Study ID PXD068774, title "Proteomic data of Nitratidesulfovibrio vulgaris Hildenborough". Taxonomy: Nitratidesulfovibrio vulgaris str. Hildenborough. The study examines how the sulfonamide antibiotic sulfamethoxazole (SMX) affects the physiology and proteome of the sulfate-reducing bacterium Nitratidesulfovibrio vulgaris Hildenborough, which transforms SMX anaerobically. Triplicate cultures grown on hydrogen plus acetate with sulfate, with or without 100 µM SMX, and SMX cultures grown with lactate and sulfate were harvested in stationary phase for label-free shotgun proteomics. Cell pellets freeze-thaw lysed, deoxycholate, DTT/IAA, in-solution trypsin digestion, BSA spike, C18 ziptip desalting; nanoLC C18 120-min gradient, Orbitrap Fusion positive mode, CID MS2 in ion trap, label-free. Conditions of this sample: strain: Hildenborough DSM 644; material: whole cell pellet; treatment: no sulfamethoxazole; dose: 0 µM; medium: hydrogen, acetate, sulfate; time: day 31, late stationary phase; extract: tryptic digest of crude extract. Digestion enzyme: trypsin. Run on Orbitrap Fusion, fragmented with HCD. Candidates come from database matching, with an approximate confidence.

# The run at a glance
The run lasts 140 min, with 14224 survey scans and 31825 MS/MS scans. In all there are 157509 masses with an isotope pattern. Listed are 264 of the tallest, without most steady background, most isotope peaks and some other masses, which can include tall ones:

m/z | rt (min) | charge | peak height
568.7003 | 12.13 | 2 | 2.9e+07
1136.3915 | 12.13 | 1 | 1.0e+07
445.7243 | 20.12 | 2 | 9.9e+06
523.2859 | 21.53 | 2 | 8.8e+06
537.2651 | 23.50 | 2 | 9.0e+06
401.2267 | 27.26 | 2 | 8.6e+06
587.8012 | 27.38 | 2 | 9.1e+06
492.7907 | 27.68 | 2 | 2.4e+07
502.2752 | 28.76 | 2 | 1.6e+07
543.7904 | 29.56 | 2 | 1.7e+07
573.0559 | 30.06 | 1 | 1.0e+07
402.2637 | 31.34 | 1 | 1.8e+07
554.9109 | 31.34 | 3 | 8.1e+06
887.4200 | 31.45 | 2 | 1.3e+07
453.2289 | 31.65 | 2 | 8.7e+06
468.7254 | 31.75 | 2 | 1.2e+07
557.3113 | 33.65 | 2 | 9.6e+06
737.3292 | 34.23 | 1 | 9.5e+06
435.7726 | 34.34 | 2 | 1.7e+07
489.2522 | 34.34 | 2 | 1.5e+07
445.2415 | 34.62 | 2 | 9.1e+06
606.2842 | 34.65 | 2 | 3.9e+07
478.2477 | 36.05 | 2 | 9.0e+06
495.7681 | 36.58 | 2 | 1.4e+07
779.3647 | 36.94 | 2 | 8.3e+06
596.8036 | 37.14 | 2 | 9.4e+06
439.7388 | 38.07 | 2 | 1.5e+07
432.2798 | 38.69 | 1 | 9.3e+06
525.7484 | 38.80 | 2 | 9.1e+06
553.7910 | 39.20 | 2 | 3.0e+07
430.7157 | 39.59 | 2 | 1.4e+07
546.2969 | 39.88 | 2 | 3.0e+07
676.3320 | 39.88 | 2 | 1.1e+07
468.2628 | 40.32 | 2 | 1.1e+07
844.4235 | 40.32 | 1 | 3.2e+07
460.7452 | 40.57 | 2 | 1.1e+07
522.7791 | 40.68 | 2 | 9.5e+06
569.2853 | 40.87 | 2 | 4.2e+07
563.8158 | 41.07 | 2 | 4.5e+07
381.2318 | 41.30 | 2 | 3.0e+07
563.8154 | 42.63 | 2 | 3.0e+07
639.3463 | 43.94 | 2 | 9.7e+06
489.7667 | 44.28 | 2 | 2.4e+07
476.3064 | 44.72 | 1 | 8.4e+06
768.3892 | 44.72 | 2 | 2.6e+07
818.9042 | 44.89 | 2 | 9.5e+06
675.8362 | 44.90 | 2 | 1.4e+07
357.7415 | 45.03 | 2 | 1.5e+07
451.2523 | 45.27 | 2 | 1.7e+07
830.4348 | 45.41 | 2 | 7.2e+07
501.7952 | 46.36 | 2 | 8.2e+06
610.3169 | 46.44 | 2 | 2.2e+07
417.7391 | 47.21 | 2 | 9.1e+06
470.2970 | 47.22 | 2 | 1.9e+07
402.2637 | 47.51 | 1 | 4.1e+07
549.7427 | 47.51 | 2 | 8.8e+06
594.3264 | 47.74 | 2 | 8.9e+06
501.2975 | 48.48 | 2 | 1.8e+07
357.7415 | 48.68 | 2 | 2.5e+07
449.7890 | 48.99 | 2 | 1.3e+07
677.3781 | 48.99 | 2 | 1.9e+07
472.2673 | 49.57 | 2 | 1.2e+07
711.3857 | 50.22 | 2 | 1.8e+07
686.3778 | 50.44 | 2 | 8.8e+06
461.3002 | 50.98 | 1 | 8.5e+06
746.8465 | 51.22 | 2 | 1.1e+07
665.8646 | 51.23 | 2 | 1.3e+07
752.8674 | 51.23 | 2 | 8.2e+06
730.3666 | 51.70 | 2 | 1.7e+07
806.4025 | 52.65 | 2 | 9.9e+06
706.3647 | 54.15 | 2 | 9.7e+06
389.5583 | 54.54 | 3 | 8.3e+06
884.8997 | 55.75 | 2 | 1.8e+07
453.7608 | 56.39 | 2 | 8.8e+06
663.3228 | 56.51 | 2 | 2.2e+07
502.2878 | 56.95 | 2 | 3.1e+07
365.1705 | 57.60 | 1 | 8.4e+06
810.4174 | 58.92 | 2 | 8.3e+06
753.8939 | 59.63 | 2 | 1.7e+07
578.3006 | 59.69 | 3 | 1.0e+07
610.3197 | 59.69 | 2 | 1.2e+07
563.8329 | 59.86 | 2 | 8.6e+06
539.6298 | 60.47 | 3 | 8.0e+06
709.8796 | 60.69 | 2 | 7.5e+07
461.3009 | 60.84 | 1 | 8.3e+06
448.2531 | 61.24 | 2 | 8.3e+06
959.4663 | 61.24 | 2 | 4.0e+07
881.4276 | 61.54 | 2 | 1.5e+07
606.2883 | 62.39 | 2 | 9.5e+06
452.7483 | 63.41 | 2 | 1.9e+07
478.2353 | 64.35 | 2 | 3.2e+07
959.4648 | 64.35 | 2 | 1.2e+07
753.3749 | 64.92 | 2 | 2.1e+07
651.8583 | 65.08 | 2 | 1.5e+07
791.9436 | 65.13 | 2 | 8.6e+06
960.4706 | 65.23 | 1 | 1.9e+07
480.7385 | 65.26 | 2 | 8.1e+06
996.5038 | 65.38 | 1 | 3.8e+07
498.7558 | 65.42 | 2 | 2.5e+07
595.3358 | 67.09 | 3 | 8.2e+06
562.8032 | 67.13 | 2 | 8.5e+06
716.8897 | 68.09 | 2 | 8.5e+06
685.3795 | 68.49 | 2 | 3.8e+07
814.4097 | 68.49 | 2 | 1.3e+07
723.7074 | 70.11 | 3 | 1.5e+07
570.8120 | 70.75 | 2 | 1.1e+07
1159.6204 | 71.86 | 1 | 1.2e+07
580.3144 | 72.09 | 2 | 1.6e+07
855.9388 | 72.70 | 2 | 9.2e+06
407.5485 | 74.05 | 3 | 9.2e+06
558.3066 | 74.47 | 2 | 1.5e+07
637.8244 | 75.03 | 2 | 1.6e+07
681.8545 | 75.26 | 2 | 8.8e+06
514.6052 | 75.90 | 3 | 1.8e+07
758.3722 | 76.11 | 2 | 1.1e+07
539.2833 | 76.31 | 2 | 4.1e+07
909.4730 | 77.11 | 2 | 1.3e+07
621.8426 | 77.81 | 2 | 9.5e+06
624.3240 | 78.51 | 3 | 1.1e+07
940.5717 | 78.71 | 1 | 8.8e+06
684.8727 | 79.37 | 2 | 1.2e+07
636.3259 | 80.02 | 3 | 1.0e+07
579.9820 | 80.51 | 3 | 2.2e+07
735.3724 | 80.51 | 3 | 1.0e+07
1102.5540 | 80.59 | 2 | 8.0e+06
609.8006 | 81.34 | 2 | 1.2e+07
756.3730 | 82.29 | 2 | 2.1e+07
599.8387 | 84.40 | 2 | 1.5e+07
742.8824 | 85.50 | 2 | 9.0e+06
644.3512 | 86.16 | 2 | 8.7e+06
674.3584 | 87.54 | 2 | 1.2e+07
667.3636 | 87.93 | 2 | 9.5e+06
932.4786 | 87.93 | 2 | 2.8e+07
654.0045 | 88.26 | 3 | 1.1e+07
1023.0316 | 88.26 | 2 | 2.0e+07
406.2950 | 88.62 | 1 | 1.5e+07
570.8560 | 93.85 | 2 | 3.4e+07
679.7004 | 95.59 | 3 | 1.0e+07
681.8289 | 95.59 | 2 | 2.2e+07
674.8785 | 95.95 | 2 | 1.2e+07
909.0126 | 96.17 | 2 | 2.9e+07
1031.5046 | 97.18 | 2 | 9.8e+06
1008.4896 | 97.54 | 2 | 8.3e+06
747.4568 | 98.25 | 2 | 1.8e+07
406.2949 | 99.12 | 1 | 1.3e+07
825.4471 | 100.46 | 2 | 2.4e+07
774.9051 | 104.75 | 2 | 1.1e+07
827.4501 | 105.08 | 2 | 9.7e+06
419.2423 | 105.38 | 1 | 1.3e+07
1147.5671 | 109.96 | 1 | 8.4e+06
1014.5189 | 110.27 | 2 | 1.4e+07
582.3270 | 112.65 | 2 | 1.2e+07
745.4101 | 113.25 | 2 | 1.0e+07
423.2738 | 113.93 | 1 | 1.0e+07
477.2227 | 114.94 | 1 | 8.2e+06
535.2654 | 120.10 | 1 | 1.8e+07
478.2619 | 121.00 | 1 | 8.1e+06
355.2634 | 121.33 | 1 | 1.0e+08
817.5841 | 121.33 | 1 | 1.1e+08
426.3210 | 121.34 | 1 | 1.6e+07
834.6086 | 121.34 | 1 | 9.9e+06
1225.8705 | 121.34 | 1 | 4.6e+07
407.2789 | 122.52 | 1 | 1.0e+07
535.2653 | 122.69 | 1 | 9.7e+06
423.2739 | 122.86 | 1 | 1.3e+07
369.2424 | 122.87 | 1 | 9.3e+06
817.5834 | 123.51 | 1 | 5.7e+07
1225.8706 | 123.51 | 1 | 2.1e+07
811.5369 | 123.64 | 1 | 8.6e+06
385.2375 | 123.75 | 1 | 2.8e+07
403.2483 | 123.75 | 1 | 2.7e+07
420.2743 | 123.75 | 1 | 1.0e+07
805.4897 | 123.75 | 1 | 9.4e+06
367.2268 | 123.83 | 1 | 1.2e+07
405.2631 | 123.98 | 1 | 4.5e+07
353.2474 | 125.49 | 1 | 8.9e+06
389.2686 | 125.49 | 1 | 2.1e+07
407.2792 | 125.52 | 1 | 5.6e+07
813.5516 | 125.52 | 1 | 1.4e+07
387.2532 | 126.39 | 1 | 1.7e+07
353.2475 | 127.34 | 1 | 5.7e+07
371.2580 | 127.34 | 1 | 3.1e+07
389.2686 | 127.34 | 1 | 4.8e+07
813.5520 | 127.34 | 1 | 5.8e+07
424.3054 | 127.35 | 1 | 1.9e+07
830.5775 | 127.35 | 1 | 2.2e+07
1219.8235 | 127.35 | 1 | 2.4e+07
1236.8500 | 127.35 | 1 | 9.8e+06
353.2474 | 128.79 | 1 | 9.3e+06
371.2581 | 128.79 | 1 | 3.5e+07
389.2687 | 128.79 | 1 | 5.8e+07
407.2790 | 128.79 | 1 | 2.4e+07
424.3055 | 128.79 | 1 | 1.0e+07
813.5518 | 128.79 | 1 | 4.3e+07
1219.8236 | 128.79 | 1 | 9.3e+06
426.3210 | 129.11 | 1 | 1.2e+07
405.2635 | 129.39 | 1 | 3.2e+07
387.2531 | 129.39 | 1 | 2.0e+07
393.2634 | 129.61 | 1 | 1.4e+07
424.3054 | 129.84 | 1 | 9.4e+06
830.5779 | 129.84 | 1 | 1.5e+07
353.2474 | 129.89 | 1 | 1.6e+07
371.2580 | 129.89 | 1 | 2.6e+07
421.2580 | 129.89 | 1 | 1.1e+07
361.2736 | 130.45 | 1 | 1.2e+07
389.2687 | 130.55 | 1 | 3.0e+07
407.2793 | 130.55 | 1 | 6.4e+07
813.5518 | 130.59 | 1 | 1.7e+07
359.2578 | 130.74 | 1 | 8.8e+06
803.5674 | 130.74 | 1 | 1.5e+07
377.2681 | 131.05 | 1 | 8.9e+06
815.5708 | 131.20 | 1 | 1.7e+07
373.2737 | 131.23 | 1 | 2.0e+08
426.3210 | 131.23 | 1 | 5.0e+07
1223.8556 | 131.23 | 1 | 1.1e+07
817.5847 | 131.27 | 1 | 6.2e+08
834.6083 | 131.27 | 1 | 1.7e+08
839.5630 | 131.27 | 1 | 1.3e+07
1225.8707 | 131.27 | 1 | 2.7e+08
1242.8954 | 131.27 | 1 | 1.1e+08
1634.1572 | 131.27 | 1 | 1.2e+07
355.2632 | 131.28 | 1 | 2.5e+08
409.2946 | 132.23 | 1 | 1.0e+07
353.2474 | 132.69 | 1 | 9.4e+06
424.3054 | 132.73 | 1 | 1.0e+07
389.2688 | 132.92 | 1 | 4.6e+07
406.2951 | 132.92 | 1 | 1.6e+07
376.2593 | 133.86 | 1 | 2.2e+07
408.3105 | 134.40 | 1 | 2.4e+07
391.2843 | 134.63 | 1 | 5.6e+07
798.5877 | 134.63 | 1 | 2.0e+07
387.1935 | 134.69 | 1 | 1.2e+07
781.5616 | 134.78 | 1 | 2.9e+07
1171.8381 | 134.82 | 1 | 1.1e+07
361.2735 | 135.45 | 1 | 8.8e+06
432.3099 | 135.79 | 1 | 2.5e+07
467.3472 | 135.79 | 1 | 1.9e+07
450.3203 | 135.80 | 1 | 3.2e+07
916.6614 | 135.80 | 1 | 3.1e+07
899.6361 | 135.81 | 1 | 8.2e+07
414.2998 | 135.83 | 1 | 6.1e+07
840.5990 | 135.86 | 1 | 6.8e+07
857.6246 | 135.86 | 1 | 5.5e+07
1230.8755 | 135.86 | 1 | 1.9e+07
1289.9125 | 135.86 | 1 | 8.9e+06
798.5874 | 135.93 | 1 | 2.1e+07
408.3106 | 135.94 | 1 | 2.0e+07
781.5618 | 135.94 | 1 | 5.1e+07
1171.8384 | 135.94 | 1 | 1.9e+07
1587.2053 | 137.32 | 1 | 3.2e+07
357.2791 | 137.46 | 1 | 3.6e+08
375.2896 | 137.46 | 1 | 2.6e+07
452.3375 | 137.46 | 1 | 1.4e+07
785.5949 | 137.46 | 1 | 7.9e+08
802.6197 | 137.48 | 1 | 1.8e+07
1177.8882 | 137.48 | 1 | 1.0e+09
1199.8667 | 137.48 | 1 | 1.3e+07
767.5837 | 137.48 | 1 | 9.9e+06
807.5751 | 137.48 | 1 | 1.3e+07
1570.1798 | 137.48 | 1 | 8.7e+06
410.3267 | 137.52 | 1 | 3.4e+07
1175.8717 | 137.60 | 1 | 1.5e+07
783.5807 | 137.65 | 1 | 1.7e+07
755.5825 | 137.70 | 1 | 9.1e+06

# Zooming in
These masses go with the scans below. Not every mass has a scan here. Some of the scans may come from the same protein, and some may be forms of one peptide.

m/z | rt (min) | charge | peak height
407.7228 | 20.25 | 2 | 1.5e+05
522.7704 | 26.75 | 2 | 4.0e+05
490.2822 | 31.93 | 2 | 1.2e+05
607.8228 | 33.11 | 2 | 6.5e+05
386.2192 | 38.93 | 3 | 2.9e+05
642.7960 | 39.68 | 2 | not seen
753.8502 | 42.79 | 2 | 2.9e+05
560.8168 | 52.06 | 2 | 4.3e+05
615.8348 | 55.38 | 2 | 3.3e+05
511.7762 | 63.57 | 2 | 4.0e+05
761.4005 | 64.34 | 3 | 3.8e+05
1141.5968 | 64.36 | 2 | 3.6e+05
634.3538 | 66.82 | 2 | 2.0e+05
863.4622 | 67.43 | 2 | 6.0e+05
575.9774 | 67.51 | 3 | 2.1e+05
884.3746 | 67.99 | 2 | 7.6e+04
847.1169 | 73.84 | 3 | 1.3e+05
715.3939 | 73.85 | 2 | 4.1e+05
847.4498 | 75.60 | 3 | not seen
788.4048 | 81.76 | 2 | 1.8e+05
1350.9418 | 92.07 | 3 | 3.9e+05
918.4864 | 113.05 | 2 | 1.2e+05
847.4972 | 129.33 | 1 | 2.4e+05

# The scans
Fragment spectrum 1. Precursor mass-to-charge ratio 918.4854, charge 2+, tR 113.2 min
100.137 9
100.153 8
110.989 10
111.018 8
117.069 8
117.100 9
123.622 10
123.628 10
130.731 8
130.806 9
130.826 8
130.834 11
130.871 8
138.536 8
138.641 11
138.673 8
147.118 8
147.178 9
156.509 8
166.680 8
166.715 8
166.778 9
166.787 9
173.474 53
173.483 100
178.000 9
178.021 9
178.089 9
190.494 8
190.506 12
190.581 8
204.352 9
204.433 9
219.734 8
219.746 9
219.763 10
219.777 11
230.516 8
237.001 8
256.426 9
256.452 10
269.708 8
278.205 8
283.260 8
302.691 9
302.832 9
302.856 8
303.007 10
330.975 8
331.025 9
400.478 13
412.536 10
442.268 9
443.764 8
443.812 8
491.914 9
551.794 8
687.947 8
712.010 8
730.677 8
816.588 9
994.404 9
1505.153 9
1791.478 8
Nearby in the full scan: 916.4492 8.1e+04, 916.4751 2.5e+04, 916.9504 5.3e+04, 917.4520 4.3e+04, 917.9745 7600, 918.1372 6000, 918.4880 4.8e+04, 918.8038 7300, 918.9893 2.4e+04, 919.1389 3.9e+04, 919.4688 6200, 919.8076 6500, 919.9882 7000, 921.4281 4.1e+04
Best candidate: not identified

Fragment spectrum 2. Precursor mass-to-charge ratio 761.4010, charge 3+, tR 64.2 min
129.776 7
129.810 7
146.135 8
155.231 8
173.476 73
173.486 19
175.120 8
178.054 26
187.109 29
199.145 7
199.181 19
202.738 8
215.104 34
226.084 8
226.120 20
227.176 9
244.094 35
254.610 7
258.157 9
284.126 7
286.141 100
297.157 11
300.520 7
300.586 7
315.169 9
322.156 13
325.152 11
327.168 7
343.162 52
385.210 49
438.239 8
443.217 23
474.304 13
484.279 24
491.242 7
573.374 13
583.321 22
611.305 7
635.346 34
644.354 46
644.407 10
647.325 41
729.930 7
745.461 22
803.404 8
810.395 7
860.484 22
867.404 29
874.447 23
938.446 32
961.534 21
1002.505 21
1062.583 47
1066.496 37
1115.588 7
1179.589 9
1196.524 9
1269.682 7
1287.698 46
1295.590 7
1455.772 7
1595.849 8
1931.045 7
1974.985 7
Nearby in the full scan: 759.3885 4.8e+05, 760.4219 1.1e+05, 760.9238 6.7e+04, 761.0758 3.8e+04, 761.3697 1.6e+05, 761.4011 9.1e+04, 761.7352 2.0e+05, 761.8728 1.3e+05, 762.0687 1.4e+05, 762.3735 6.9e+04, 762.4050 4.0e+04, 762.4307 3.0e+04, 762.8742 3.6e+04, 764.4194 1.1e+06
Best candidate: DVAVVVEDPAPQTTDTAVTVVR
Assignment confidence: almost certain, 99%
Peaks accounted for: 175.120 y1+ | 187.109 a2+ | 199.145 int VV | 215.104 b2+ | 226.120 int PQ | 284.126 int DPA | 286.141 b3+ | 297.157 int APQ | 327.168 int PQT | 385.210 b4+ | 443.217 int VVED | 474.304 y4+ | 484.279 b5+ | 573.374 y5+ | 635.346 y12-H2O++ | 644.354 y12++ | 644.407 y6+ | 745.461 y7+ | 860.484 y8+ | 961.534 y9+ | 1062.583 y10+ | 1269.682 y12-H2O+ | 1287.698 y12+ | 1455.772 y14+
Probably co-isolated: ENVIQAGYPLDM[Oxidation]R (2+), giving 244.094 b2+ | 322.156 y2+ | 343.162 b3+ | 647.325 y5+ | 867.404 y7+ | 938.446 y8+ | 1066.496 y9+ | 1179.589 y10+

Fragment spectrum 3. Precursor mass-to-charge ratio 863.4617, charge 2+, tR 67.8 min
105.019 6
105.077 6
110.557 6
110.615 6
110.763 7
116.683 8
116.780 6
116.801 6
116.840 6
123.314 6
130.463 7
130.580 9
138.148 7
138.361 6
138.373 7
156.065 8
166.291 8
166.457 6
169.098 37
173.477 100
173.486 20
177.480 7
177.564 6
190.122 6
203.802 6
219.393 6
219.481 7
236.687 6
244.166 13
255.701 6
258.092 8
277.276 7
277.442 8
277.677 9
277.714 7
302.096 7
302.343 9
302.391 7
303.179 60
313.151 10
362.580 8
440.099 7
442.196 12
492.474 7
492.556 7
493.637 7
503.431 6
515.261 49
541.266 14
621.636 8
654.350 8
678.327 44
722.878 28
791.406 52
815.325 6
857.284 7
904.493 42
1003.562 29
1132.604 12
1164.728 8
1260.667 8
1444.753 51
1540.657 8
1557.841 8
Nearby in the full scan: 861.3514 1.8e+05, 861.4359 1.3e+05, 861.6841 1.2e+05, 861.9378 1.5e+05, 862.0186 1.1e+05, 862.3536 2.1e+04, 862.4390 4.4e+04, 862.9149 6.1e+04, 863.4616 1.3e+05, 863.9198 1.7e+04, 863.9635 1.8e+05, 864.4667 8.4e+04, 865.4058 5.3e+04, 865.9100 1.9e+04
Best candidate: APLPSQEVLLYPDGAR
Assignment confidence: almost certain, 99%
Peaks accounted for: 169.098 b2+ | 303.179 y3+ | 313.151 int PSQ | 442.196 int PSQE | 515.261 y5+ | 541.266 int PSQEV | 654.350 int PSQEVL | 678.327 y6+ | 722.878 y13++ | 791.406 y7+ | 904.493 y8+ | 1003.562 y9+ | 1132.604 y10+ | 1260.667 y11+ | 1444.753 y13+ | 1557.841 y14+

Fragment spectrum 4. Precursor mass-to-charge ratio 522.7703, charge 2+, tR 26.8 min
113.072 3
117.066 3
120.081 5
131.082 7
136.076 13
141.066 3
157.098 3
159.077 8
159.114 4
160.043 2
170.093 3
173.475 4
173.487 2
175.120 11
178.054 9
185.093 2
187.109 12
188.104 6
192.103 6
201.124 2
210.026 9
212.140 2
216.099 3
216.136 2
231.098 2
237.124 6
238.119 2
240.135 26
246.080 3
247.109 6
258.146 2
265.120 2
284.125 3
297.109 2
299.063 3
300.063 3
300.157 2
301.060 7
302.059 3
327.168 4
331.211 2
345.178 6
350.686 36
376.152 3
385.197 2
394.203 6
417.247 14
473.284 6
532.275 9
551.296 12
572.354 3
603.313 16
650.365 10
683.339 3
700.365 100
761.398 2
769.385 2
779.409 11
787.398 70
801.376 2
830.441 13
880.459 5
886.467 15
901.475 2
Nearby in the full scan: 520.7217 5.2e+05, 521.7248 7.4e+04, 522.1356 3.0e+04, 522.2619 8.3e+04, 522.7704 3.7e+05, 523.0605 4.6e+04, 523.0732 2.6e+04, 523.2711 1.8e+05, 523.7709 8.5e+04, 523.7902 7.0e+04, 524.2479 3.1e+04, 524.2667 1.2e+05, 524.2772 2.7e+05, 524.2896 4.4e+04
Best candidate: GTVSPADLER
Assignment confidence: almost certain, 99%
Peaks accounted for: 131.082 a2+ | 141.066 b2-H2O+ | 157.098 int SP-CO | 159.077 b2+ | 159.114 int VS-CO | 175.120 y1+ | 185.093 int SP | 187.109 int VS | 201.124 int TV | 240.135 b3-H2O+ | 258.146 b3+ | 284.125 int PAD | 300.157 int ADL | 327.168 b4-H2O+ | 345.178 b4+ | 350.686 y6++ | 385.197 y7-H2O++ | 394.203 y7++ | 417.247 y3+ | 532.275 y4+ | 603.313 y5+ | 683.339 y6-NH3+ | 700.365 y6+ | 769.385 y7-H2O+ | 787.398 y7+ | 886.467 y8+

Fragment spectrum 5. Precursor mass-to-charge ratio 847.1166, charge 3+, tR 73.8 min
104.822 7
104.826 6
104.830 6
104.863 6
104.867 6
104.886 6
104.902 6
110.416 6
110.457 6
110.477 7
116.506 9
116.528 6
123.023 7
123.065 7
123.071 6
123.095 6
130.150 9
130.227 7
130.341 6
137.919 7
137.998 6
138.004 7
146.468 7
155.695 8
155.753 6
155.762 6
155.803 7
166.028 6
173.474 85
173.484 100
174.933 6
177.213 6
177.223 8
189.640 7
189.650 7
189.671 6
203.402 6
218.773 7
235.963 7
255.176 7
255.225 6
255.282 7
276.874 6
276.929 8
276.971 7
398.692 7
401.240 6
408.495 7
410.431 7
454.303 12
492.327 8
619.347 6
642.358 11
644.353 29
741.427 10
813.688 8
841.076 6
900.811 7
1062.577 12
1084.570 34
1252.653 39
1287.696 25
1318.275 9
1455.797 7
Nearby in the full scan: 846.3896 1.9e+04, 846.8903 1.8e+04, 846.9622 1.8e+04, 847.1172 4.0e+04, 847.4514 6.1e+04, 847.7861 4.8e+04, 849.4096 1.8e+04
Against scan 2, this peptide measures about 257.15 Da heavier. Shared peaks include that scan's y10+, y12+, y12++ and y14+. Shifted by that mass: scan 2's b4+ to 642.358 (b6+ here), b5+ to 741.427 (b7+ here).
Best candidate: TRDVAVVVEDPAPQTTDTAVTVVR
Assignment confidence: about even, 60%
Peaks accounted for: 642.358 b6+ | 644.353 y12++ | 741.427 b7+ | 1062.577 y10+ | 1084.570 b10+ | 1252.653 b12+ | 1287.696 y12+ | 1455.797 y14+

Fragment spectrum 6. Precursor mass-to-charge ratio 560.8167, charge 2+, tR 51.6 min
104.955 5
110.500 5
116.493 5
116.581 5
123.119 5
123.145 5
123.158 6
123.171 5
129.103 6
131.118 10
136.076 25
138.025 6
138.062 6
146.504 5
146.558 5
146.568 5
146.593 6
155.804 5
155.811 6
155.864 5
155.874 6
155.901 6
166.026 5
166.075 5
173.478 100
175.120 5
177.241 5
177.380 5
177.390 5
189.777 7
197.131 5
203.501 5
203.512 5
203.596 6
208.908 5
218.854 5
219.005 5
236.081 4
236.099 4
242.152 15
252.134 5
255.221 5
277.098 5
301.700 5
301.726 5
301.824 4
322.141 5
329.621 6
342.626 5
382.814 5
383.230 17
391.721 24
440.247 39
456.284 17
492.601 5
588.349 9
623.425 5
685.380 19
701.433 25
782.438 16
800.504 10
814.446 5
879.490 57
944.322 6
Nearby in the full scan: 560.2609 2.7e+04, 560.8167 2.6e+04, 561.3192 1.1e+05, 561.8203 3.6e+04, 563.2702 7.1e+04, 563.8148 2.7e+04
Best candidate: LQPPPVGAWR
Assignment confidence: highly likely, 90%
Peaks accounted for: 175.120 y1+ | 242.152 b2+ | 391.721 y7++ | 440.247 y8++ | 685.380 y6+ | 782.438 y7+ | 879.490 y8+
Probably co-isolated: TGYVLTLQAR (2+), giving 322.141 b3+ | 588.349 y5+ | 701.433 y6+ | 800.504 y7+

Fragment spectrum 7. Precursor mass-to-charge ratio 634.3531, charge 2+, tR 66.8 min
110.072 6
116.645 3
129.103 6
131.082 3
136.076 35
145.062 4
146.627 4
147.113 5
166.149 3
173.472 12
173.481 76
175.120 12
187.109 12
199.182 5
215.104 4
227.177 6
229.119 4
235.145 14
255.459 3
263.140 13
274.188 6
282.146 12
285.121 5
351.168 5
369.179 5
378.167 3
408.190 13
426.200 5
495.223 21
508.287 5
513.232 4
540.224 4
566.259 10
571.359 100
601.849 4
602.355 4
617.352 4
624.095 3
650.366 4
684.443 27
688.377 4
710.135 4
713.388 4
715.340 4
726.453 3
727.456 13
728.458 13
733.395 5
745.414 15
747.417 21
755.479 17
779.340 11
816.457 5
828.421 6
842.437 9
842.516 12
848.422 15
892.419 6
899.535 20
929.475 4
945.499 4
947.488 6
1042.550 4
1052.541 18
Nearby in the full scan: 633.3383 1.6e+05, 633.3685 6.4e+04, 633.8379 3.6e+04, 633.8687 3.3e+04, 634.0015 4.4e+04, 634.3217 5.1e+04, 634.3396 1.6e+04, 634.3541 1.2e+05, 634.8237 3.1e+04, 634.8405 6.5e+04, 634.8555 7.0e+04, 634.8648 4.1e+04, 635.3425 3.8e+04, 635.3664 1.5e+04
Best candidate: [Gln->pyro-Glu]-QVASGSAIPSLVR
Assignment confidence: almost certain, 99%
Peaks accounted for: 175.120 y1+ | 274.188 y2+ | 282.146 b3+ | 351.168 b4-H2O+ | 369.179 b4+ | 408.190 b5-H2O+ | 426.200 b5+ | 495.223 b6-H2O+ | 513.232 b6+ | 566.259 b7-H2O+ | 571.359 y5+ | 684.443 y6+ | 755.479 y7+ | 842.516 y8+ | 899.535 y9+

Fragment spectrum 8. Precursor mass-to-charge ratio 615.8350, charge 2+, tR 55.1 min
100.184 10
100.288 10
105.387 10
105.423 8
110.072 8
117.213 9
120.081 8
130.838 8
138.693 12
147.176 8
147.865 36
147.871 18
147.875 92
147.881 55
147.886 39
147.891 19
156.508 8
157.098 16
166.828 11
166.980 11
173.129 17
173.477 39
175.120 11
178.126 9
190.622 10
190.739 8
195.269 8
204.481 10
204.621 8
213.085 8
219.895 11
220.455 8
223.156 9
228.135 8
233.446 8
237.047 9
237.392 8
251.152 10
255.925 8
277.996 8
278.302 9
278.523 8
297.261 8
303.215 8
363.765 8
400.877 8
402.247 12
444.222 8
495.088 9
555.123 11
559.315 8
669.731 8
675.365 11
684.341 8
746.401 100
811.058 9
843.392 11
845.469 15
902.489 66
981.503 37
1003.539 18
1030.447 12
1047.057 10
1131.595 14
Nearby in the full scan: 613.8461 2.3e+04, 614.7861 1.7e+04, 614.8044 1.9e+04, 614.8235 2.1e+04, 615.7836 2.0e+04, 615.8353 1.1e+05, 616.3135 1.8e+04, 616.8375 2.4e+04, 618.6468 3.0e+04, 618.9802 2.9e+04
Best candidate: VGATGVAC[Carbamidomethyl]IINR
Assignment confidence: almost certain, 99%
Peaks accounted for: 157.098 b2+ | 175.120 y1+ | 228.135 b3+ | 402.247 y3+ | 675.365 y5+ | 746.401 y6+ | 845.469 y7+ | 902.489 y8+ | 1003.539 y9+ | 1131.595 y11+

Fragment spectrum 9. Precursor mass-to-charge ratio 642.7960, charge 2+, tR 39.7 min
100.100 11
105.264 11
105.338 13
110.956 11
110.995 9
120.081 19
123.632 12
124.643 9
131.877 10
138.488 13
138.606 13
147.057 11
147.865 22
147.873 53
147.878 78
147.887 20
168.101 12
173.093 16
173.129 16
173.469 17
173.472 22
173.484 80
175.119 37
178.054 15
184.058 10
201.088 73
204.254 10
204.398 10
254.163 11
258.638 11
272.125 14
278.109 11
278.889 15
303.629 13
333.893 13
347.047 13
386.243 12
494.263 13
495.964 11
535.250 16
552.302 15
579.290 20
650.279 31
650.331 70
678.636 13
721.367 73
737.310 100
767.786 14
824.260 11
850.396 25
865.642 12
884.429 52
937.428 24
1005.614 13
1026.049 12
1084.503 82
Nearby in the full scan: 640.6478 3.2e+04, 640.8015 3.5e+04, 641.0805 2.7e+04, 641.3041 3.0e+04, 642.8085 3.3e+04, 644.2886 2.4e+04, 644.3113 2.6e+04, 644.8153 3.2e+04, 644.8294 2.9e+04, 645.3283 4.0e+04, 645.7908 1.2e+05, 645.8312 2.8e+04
Best candidate: AEAEYAAFAADR
Assignment confidence: almost certain, 99%
Peaks accounted for: 120.081 immonium F | 173.093 a2+ | 175.119 y1+ | 201.088 b2+ | 272.125 b3+ | 579.290 y5+ | 650.331 y6+ | 721.367 y7+ | 884.429 y8+ | 1084.503 y10+

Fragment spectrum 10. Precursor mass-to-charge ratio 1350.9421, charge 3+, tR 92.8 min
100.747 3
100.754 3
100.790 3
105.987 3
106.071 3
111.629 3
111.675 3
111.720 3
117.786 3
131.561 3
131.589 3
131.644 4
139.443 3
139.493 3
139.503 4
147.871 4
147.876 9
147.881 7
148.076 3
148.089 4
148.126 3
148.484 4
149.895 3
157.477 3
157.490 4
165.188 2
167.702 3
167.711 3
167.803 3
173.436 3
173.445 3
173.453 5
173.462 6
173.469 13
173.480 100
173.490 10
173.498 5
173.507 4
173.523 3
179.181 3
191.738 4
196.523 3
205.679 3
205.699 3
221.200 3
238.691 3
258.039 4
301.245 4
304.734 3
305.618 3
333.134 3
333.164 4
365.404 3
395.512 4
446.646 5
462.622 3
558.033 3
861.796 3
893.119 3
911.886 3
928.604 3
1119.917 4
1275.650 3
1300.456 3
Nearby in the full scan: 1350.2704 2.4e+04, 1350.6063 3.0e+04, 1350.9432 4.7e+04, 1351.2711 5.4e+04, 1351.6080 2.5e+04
Best candidate: none found

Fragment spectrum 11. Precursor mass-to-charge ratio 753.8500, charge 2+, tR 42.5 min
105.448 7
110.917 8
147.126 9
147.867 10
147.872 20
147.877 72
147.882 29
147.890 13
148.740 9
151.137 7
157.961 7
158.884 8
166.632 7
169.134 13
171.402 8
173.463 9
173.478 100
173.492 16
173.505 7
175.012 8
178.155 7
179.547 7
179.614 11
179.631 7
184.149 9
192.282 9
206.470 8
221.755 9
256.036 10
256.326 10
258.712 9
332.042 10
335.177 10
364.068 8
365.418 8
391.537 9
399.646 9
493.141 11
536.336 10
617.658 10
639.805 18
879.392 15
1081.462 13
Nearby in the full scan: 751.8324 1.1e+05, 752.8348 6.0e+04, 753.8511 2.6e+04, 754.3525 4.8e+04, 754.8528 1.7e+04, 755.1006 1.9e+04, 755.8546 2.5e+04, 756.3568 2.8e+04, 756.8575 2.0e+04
Best candidate: SAAPVAMEAASADMGK
Assignment confidence: about even, 60%
Peaks accounted for: 335.177 y3+ | 879.392 y9+ | 1081.462 y11+

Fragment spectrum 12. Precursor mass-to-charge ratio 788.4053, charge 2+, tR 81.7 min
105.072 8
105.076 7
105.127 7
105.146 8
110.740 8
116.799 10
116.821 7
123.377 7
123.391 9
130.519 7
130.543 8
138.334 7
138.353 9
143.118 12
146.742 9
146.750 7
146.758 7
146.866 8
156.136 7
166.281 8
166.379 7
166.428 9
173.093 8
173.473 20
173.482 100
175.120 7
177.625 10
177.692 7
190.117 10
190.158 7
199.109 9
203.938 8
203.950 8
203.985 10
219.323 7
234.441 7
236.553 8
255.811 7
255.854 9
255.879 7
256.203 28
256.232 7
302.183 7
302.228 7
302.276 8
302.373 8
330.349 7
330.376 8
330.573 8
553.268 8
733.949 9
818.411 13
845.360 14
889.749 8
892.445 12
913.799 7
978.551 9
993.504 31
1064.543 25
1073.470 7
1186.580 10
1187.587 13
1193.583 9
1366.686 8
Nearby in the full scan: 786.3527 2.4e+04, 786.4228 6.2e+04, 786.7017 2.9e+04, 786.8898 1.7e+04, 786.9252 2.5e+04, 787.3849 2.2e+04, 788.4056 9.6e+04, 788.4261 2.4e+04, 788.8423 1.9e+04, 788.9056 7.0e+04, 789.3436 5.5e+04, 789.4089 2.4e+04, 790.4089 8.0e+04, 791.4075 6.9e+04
Best candidate: IPTAEATGFDDLLGR
Assignment confidence: highly likely, 90%
Peaks accounted for: 175.120 y1+ | 818.411 y7-NH3+ | 993.504 y9+ | 1064.543 y10+ | 1193.583 y11+

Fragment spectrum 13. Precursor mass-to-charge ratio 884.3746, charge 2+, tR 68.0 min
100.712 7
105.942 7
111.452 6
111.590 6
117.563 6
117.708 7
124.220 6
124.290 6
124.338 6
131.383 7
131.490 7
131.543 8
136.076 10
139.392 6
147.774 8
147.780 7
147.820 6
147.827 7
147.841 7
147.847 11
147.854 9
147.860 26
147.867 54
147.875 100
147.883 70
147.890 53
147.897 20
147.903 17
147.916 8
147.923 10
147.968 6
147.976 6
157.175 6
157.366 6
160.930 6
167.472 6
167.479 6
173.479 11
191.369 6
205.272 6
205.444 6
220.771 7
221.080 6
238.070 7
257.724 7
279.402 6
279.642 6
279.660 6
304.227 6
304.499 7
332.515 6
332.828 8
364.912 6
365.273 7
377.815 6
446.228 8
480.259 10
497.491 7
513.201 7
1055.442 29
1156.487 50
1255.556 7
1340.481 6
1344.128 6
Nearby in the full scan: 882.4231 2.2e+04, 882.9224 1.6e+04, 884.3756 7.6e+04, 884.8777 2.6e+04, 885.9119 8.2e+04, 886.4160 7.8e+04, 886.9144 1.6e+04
Best candidate: YAYDVTGC[Carbamidomethyl]GWDAAYR
Assignment confidence: highly likely, 90%
Peaks accounted for: 136.076 immonium Y | 480.259 y4+ | 513.201 b4+ | 1055.442 y9+ | 1156.487 y10+ | 1255.556 y11+

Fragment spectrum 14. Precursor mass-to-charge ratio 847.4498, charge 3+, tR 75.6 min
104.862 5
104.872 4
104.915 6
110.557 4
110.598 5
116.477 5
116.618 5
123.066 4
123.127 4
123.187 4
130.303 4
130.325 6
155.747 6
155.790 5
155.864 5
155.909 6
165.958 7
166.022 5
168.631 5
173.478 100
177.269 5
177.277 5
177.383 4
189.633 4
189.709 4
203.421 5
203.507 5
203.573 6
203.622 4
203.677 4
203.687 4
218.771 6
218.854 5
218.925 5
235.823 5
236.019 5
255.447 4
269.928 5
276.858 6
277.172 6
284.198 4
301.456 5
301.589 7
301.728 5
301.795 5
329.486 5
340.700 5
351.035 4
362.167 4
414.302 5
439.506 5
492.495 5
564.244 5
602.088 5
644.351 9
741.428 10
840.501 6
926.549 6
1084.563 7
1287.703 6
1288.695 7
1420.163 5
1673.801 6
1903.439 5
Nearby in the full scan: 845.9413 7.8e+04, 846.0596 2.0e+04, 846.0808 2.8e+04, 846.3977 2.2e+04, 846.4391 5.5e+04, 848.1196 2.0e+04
Best candidate: TRDVAVVVEDPAPQTTDTAVTVVR picked at isotope +1
Assignment confidence: about even, 55%
Peaks accounted for: 644.351 y12++ | 741.428 b7+ | 840.501 b8+ | 1084.563 b10+ | 1287.703 y12+

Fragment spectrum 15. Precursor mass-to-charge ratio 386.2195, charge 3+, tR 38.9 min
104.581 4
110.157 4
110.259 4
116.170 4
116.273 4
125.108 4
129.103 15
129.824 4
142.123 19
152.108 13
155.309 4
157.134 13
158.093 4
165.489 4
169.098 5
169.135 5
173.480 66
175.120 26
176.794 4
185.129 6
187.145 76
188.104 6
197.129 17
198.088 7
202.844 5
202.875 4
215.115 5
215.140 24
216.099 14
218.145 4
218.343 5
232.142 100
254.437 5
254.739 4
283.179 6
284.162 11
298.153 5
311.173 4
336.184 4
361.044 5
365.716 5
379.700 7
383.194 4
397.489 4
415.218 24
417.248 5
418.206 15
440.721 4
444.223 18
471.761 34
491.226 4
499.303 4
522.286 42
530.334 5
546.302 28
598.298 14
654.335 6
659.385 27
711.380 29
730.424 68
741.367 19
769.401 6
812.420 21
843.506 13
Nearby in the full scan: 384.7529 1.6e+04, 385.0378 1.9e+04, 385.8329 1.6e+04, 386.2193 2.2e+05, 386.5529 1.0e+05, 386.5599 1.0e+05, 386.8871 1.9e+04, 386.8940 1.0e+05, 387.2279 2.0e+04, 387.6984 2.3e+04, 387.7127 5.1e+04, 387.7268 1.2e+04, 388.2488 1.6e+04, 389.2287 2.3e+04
Best candidate: LTLASARPDGR
Assignment confidence: almost certain, 99%
Peaks accounted for: 157.134 int LA-CO | 158.093 y1-NH3+ | 175.120 y1+ | 185.129 int LA | 187.145 a2+ | 197.129 b2-H2O+ | 215.115 y2-NH3+ | 215.140 b2+ | 232.142 y2+ | 336.184 y6++ | 379.700 y7++ | 415.218 y8++ | 444.223 y4+ | 471.761 y9++ | 522.286 y10++ | 654.335 y6-NH3+ | 741.367 y7-NH3+
Probably co-isolated: VNTIAIKNER (3+), giving 418.206 y3+ | 546.302 y4+ | 659.385 y5+ | 730.424 y6+ | 843.506 y7+

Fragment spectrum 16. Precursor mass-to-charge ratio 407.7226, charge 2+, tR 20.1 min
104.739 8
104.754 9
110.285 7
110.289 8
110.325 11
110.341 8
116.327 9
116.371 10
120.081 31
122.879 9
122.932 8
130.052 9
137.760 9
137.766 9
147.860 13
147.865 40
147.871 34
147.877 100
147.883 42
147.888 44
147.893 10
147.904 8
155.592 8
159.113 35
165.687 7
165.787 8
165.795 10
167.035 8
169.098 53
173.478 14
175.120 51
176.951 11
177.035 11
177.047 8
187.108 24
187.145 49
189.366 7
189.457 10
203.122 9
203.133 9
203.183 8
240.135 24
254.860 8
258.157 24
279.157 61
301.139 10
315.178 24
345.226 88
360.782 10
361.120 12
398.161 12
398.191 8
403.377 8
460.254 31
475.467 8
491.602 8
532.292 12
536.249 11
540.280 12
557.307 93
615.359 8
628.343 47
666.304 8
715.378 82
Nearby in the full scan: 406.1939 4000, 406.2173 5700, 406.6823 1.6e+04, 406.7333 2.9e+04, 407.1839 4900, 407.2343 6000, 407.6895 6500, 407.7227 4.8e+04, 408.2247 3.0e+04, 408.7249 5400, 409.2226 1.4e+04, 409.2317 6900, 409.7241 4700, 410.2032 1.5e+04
Best candidate: VSAPDGLR
Assignment confidence: highly likely, 90%
Peaks accounted for: 159.113 a2+ | 169.098 b2-H2O+ | 175.120 y1+ | 187.108 b2+ | 240.135 b3-H2O+ | 279.157 y5++ | 345.226 y3+ | 460.254 y4+ | 540.280 y5-NH3+ | 557.307 y5+ | 628.343 y6+ | 715.378 y7+

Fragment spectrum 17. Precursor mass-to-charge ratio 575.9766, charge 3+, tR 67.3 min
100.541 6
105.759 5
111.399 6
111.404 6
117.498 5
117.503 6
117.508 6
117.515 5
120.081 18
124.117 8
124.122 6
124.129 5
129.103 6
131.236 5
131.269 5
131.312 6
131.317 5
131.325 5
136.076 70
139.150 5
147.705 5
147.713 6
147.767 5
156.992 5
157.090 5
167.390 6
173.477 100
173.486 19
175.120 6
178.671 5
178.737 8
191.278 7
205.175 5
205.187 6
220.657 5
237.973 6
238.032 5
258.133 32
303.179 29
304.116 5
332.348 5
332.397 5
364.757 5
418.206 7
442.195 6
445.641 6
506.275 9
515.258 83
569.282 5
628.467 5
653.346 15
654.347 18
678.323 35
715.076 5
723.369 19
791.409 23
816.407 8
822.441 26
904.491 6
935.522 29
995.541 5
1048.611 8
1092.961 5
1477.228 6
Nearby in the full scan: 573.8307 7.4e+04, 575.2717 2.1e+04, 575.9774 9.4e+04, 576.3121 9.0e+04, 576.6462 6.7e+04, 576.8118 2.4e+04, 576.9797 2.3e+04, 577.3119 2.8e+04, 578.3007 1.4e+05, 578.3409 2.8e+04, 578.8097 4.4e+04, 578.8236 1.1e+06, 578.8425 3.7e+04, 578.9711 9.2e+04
Same neutral mass as scan 3, in a different charge state. The peaks in common include that scan's y3+, y5+, y6+, y7+ and y8+.
Best candidate: APLPSQEVLLYPDGAR
Assignment confidence: almost certain, 99%
Peaks accounted for: 136.076 immonium Y | 175.120 y1+ | 258.133 y5++ | 303.179 y3+ | 418.206 y4+ | 442.195 int PSQE | 515.258 y5+ | 654.347 int PSQEVL | 678.323 y6+ | 723.369 b7+ | 791.409 y7+ | 822.441 b8+ | 904.491 y8+ | 935.522 b9+ | 1048.611 b10+

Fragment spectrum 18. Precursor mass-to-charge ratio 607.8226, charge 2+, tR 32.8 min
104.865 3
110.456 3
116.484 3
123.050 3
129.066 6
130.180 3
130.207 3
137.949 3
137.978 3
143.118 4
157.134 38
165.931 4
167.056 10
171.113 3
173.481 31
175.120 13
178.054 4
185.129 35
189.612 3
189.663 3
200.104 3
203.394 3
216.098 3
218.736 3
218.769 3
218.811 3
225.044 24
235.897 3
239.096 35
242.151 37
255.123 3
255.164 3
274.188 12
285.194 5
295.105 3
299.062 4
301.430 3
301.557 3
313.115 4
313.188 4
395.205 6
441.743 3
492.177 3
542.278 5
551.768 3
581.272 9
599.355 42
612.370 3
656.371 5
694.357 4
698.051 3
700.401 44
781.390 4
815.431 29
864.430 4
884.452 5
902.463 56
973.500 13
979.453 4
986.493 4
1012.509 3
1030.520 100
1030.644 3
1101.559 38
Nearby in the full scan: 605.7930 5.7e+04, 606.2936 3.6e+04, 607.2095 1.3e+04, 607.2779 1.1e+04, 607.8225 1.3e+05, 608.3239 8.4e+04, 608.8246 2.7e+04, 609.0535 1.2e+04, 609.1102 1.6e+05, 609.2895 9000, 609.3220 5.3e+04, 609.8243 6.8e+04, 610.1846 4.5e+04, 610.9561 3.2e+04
Best candidate: IAGASDTPVEVR
Assignment confidence: almost certain, 99%
Peaks accounted for: 129.066 int AG | 157.134 a2+ | 175.120 y1+ | 185.129 b2+ | 200.104 int AGA | 216.098 int GAS | 242.151 b3+ | 274.188 y2+ | 285.194 a4+ | 313.188 b4+ | 542.278 y11-H2O++ | 599.355 y5+ | 700.401 y6+ | 815.431 y7+ | 884.452 y8-H2O+ | 902.463 y8+ | 973.500 y9+ | 1012.509 y10-H2O+ | 1030.520 y10+ | 1101.559 y11+

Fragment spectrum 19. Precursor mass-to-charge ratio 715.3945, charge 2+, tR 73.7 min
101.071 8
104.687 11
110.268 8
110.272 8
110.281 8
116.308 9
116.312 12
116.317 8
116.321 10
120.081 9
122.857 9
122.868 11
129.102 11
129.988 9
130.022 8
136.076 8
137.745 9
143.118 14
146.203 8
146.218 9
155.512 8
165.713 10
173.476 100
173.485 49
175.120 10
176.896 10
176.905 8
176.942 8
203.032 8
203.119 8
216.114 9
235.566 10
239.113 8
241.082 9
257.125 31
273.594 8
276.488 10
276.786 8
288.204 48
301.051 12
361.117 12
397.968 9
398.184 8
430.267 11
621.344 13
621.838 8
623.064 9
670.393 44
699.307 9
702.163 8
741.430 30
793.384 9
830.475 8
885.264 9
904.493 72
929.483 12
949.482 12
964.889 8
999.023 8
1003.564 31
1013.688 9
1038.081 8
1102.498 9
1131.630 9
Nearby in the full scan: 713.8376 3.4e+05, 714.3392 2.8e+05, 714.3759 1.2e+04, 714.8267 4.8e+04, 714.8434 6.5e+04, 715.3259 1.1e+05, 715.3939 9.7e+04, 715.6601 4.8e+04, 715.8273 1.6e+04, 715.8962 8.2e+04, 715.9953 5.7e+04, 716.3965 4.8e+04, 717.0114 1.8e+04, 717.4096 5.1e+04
Best candidate: GIQQVYAGPLDLR
Assignment confidence: almost certain, 99%
Peaks accounted for: 101.071 immonium Q | 136.076 immonium Y | 143.118 a2+ | 175.120 y1+ | 288.204 y2+ | 621.344 y11-H2O++ | 621.838 y11-NH3++ | 670.393 y6+ | 741.430 y7+ | 904.493 y8+ | 1003.564 y9+ | 1131.630 y10+

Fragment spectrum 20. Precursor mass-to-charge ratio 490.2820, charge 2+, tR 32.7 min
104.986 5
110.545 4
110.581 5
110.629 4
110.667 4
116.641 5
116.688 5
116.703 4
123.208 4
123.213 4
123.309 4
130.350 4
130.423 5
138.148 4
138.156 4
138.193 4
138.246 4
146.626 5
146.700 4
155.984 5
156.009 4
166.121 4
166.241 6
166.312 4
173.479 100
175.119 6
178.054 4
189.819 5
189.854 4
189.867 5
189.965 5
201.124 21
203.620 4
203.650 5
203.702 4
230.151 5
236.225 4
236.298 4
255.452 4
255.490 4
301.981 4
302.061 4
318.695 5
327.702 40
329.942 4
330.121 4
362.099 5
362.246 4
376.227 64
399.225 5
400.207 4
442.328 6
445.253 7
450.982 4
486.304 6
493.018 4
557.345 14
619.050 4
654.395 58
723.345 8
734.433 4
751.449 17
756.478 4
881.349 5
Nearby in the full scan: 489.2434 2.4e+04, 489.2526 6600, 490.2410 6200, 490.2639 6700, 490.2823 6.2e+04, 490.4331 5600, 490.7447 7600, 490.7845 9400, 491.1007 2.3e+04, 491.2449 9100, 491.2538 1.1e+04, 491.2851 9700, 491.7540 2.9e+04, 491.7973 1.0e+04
Best candidate: DLPPATPIR
Assignment confidence: almost certain, 99%
Peaks accounted for: 175.119 y1+ | 201.124 a2+ | 318.695 y6-H2O++ | 327.702 y6++ | 376.227 y7++ | 486.304 y4+ | 557.345 y5+ | 654.395 y6+ | 751.449 y7+

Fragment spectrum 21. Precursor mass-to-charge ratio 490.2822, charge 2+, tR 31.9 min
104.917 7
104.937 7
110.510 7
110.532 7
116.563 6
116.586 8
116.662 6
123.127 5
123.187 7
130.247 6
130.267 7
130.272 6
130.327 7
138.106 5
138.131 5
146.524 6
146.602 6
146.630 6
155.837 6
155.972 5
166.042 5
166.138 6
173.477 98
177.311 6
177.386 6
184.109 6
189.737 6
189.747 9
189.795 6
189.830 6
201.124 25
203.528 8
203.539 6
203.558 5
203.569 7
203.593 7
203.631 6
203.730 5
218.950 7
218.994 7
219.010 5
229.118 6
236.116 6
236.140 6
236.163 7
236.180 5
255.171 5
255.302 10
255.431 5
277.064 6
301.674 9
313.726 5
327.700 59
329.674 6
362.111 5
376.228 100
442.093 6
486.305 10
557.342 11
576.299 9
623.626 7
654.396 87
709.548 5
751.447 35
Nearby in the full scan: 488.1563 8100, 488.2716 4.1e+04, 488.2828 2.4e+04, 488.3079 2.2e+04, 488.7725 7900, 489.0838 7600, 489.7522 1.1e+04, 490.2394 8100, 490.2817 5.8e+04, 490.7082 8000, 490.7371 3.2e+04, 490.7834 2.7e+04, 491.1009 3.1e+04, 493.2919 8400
The same precursor as scan 20. Recurring here: that scan's y4+, y5+, y6+, y6++, y7+ and y7++.
Best candidate: DLPPATPIR
Assignment confidence: almost certain, 99%
Peaks accounted for: 201.124 a2+ | 229.118 b2+ | 327.700 y6++ | 376.228 y7++ | 486.305 y4+ | 557.342 y5+ | 654.396 y6+ | 751.447 y7+

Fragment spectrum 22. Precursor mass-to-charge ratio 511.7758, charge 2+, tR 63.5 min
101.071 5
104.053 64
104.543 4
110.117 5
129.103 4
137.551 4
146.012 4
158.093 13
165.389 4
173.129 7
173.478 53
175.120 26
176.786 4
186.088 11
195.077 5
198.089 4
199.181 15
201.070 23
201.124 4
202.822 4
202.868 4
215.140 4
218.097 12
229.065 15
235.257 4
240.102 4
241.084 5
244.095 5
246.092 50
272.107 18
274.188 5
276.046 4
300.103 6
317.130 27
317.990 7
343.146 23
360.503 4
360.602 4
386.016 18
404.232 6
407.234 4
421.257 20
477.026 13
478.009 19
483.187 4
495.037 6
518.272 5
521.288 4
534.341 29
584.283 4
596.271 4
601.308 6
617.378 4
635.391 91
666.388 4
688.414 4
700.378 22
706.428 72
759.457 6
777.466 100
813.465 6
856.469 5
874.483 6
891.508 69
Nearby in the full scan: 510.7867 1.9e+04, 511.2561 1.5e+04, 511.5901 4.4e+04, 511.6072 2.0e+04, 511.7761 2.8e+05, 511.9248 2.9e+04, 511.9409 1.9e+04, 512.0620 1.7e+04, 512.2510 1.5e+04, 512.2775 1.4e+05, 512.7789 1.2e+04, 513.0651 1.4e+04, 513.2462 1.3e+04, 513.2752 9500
Best candidate: MNAATLFVR
Assignment confidence: almost certain, 99%
Peaks accounted for: 104.053 immonium M | 158.093 y1-NH3+ | 175.120 y1+ | 186.088 int NA | 215.140 int TL | 218.097 a2+ | 229.065 b2-NH3+ | 246.092 b2+ | 274.188 y2+ | 300.103 b3-NH3+ | 317.130 b3+ | 404.232 y3-NH3+ | 421.257 y3+ | 534.341 y4+ | 584.283 b6-H2O+ | 617.378 y5-H2O+ | 635.391 y5+ | 688.414 y6-H2O+ | 706.428 y6+ | 759.457 y7-H2O+ | 777.466 y7+ | 874.483 y8-NH3+ | 891.508 y8+

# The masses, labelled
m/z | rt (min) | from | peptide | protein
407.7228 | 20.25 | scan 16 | VSAPDGLR | Thiamine pyrophosphate-requiring enzyme (Q725Y1)
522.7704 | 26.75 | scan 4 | GTVSPADLER | DUF4139 domain-containing protein (Q72EE7)
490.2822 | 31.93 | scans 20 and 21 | DLPPATPIR | DUF4139 domain-containing protein (Q72EE7)
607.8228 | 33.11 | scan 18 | IAGASDTPVEVR | DUF4139 domain-containing protein (Q72EE7)
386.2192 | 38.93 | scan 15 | LTLASARPDGR | DUF4139 domain-containing protein (Q72EE7)
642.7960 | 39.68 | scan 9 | AEAEYAAFAADR | Glucokinase, putative (Q72D94)
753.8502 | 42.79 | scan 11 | SAAPVAMEAASADMGK (uncertain) | DUF4139 domain-containing protein (Q72EE7), if the peptide is right
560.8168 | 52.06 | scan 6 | LQPPPVGAWR | DUF4139 domain-containing protein (Q72EE7)
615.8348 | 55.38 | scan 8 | VGATGVAC[Carbamidomethyl]IINR | histidine kinase (Q72FS4)
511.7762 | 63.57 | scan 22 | MNAATLFVR | Thiamine pyrophosphate-requiring enzyme (Q725Y1)
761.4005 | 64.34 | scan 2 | DVAVVVEDPAPQTTDTAVTVVR | DUF4139 domain-containing protein (Q72EE7)
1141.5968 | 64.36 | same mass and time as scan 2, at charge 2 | DVAVVVEDPAPQTTDTAVTVVR | DUF4139 domain-containing protein (Q72EE7)
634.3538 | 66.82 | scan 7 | [Gln->pyro-Glu]-QVASGSAIPSLVR | Thiamine pyrophosphate-requiring enzyme (Q725Y1)
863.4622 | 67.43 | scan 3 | APLPSQEVLLYPDGAR | DUF4139 domain-containing protein (Q72EE7)
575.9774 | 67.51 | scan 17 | APLPSQEVLLYPDGAR | DUF4139 domain-containing protein (Q72EE7)
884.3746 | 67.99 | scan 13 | YAYDVTGC[Carbamidomethyl]GWDAAYR | DUF4139 domain-containing protein (Q72EE7)
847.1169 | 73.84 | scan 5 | TRDVAVVVEDPAPQTTDTAVTVVR (uncertain) | DUF4139 domain-containing protein (Q72EE7), if the peptide is right
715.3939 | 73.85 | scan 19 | GIQQVYAGPLDLR | histidine kinase (Q72FS4)
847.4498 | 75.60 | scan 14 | TRDVAVVVEDPAPQTTDTAVTVVR picked at isotope +1 (uncertain) | DUF4139 domain-containing protein (Q72EE7), if the peptide is right
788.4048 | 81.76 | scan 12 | IPTAEATGFDDLLGR | Glucokinase, putative (Q72D94)
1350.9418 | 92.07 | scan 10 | not assigned | -
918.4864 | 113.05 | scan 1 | not assigned | -
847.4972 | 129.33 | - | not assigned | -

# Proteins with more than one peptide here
- Scans 2, 3, 4, 6, 13, 15, 17, 18, 20 and 21: 8 peptides of DUF4139 domain-containing protein (DVU_0631, Q72EE7). These scans cover residues 33-48, 143-152, 205-231, 262-282, 335-343 and 455-476 of its 521 residues. Scans 5, 11 and 14 may belong here too.
- Scans 7, 16 and 22: 3 peptides of Thiamine pyrophosphate-requiring enzyme (DVU_3293, Q725Y1). These scans cover residues 1-9, 127-139 and 501-508 of its 547 residues.
- Scans 8 and 19: 2 peptides of histidine kinase (DVU_0139, Q72FS4). These scans cover residues 119-131 and 197-208 of its 570 residues.
- Scans 9 and 12: 2 peptides of Glucokinase, putative (DVU_1035, Q72D94). These scans cover residues 37-51 and 193-204 of its 339 residues.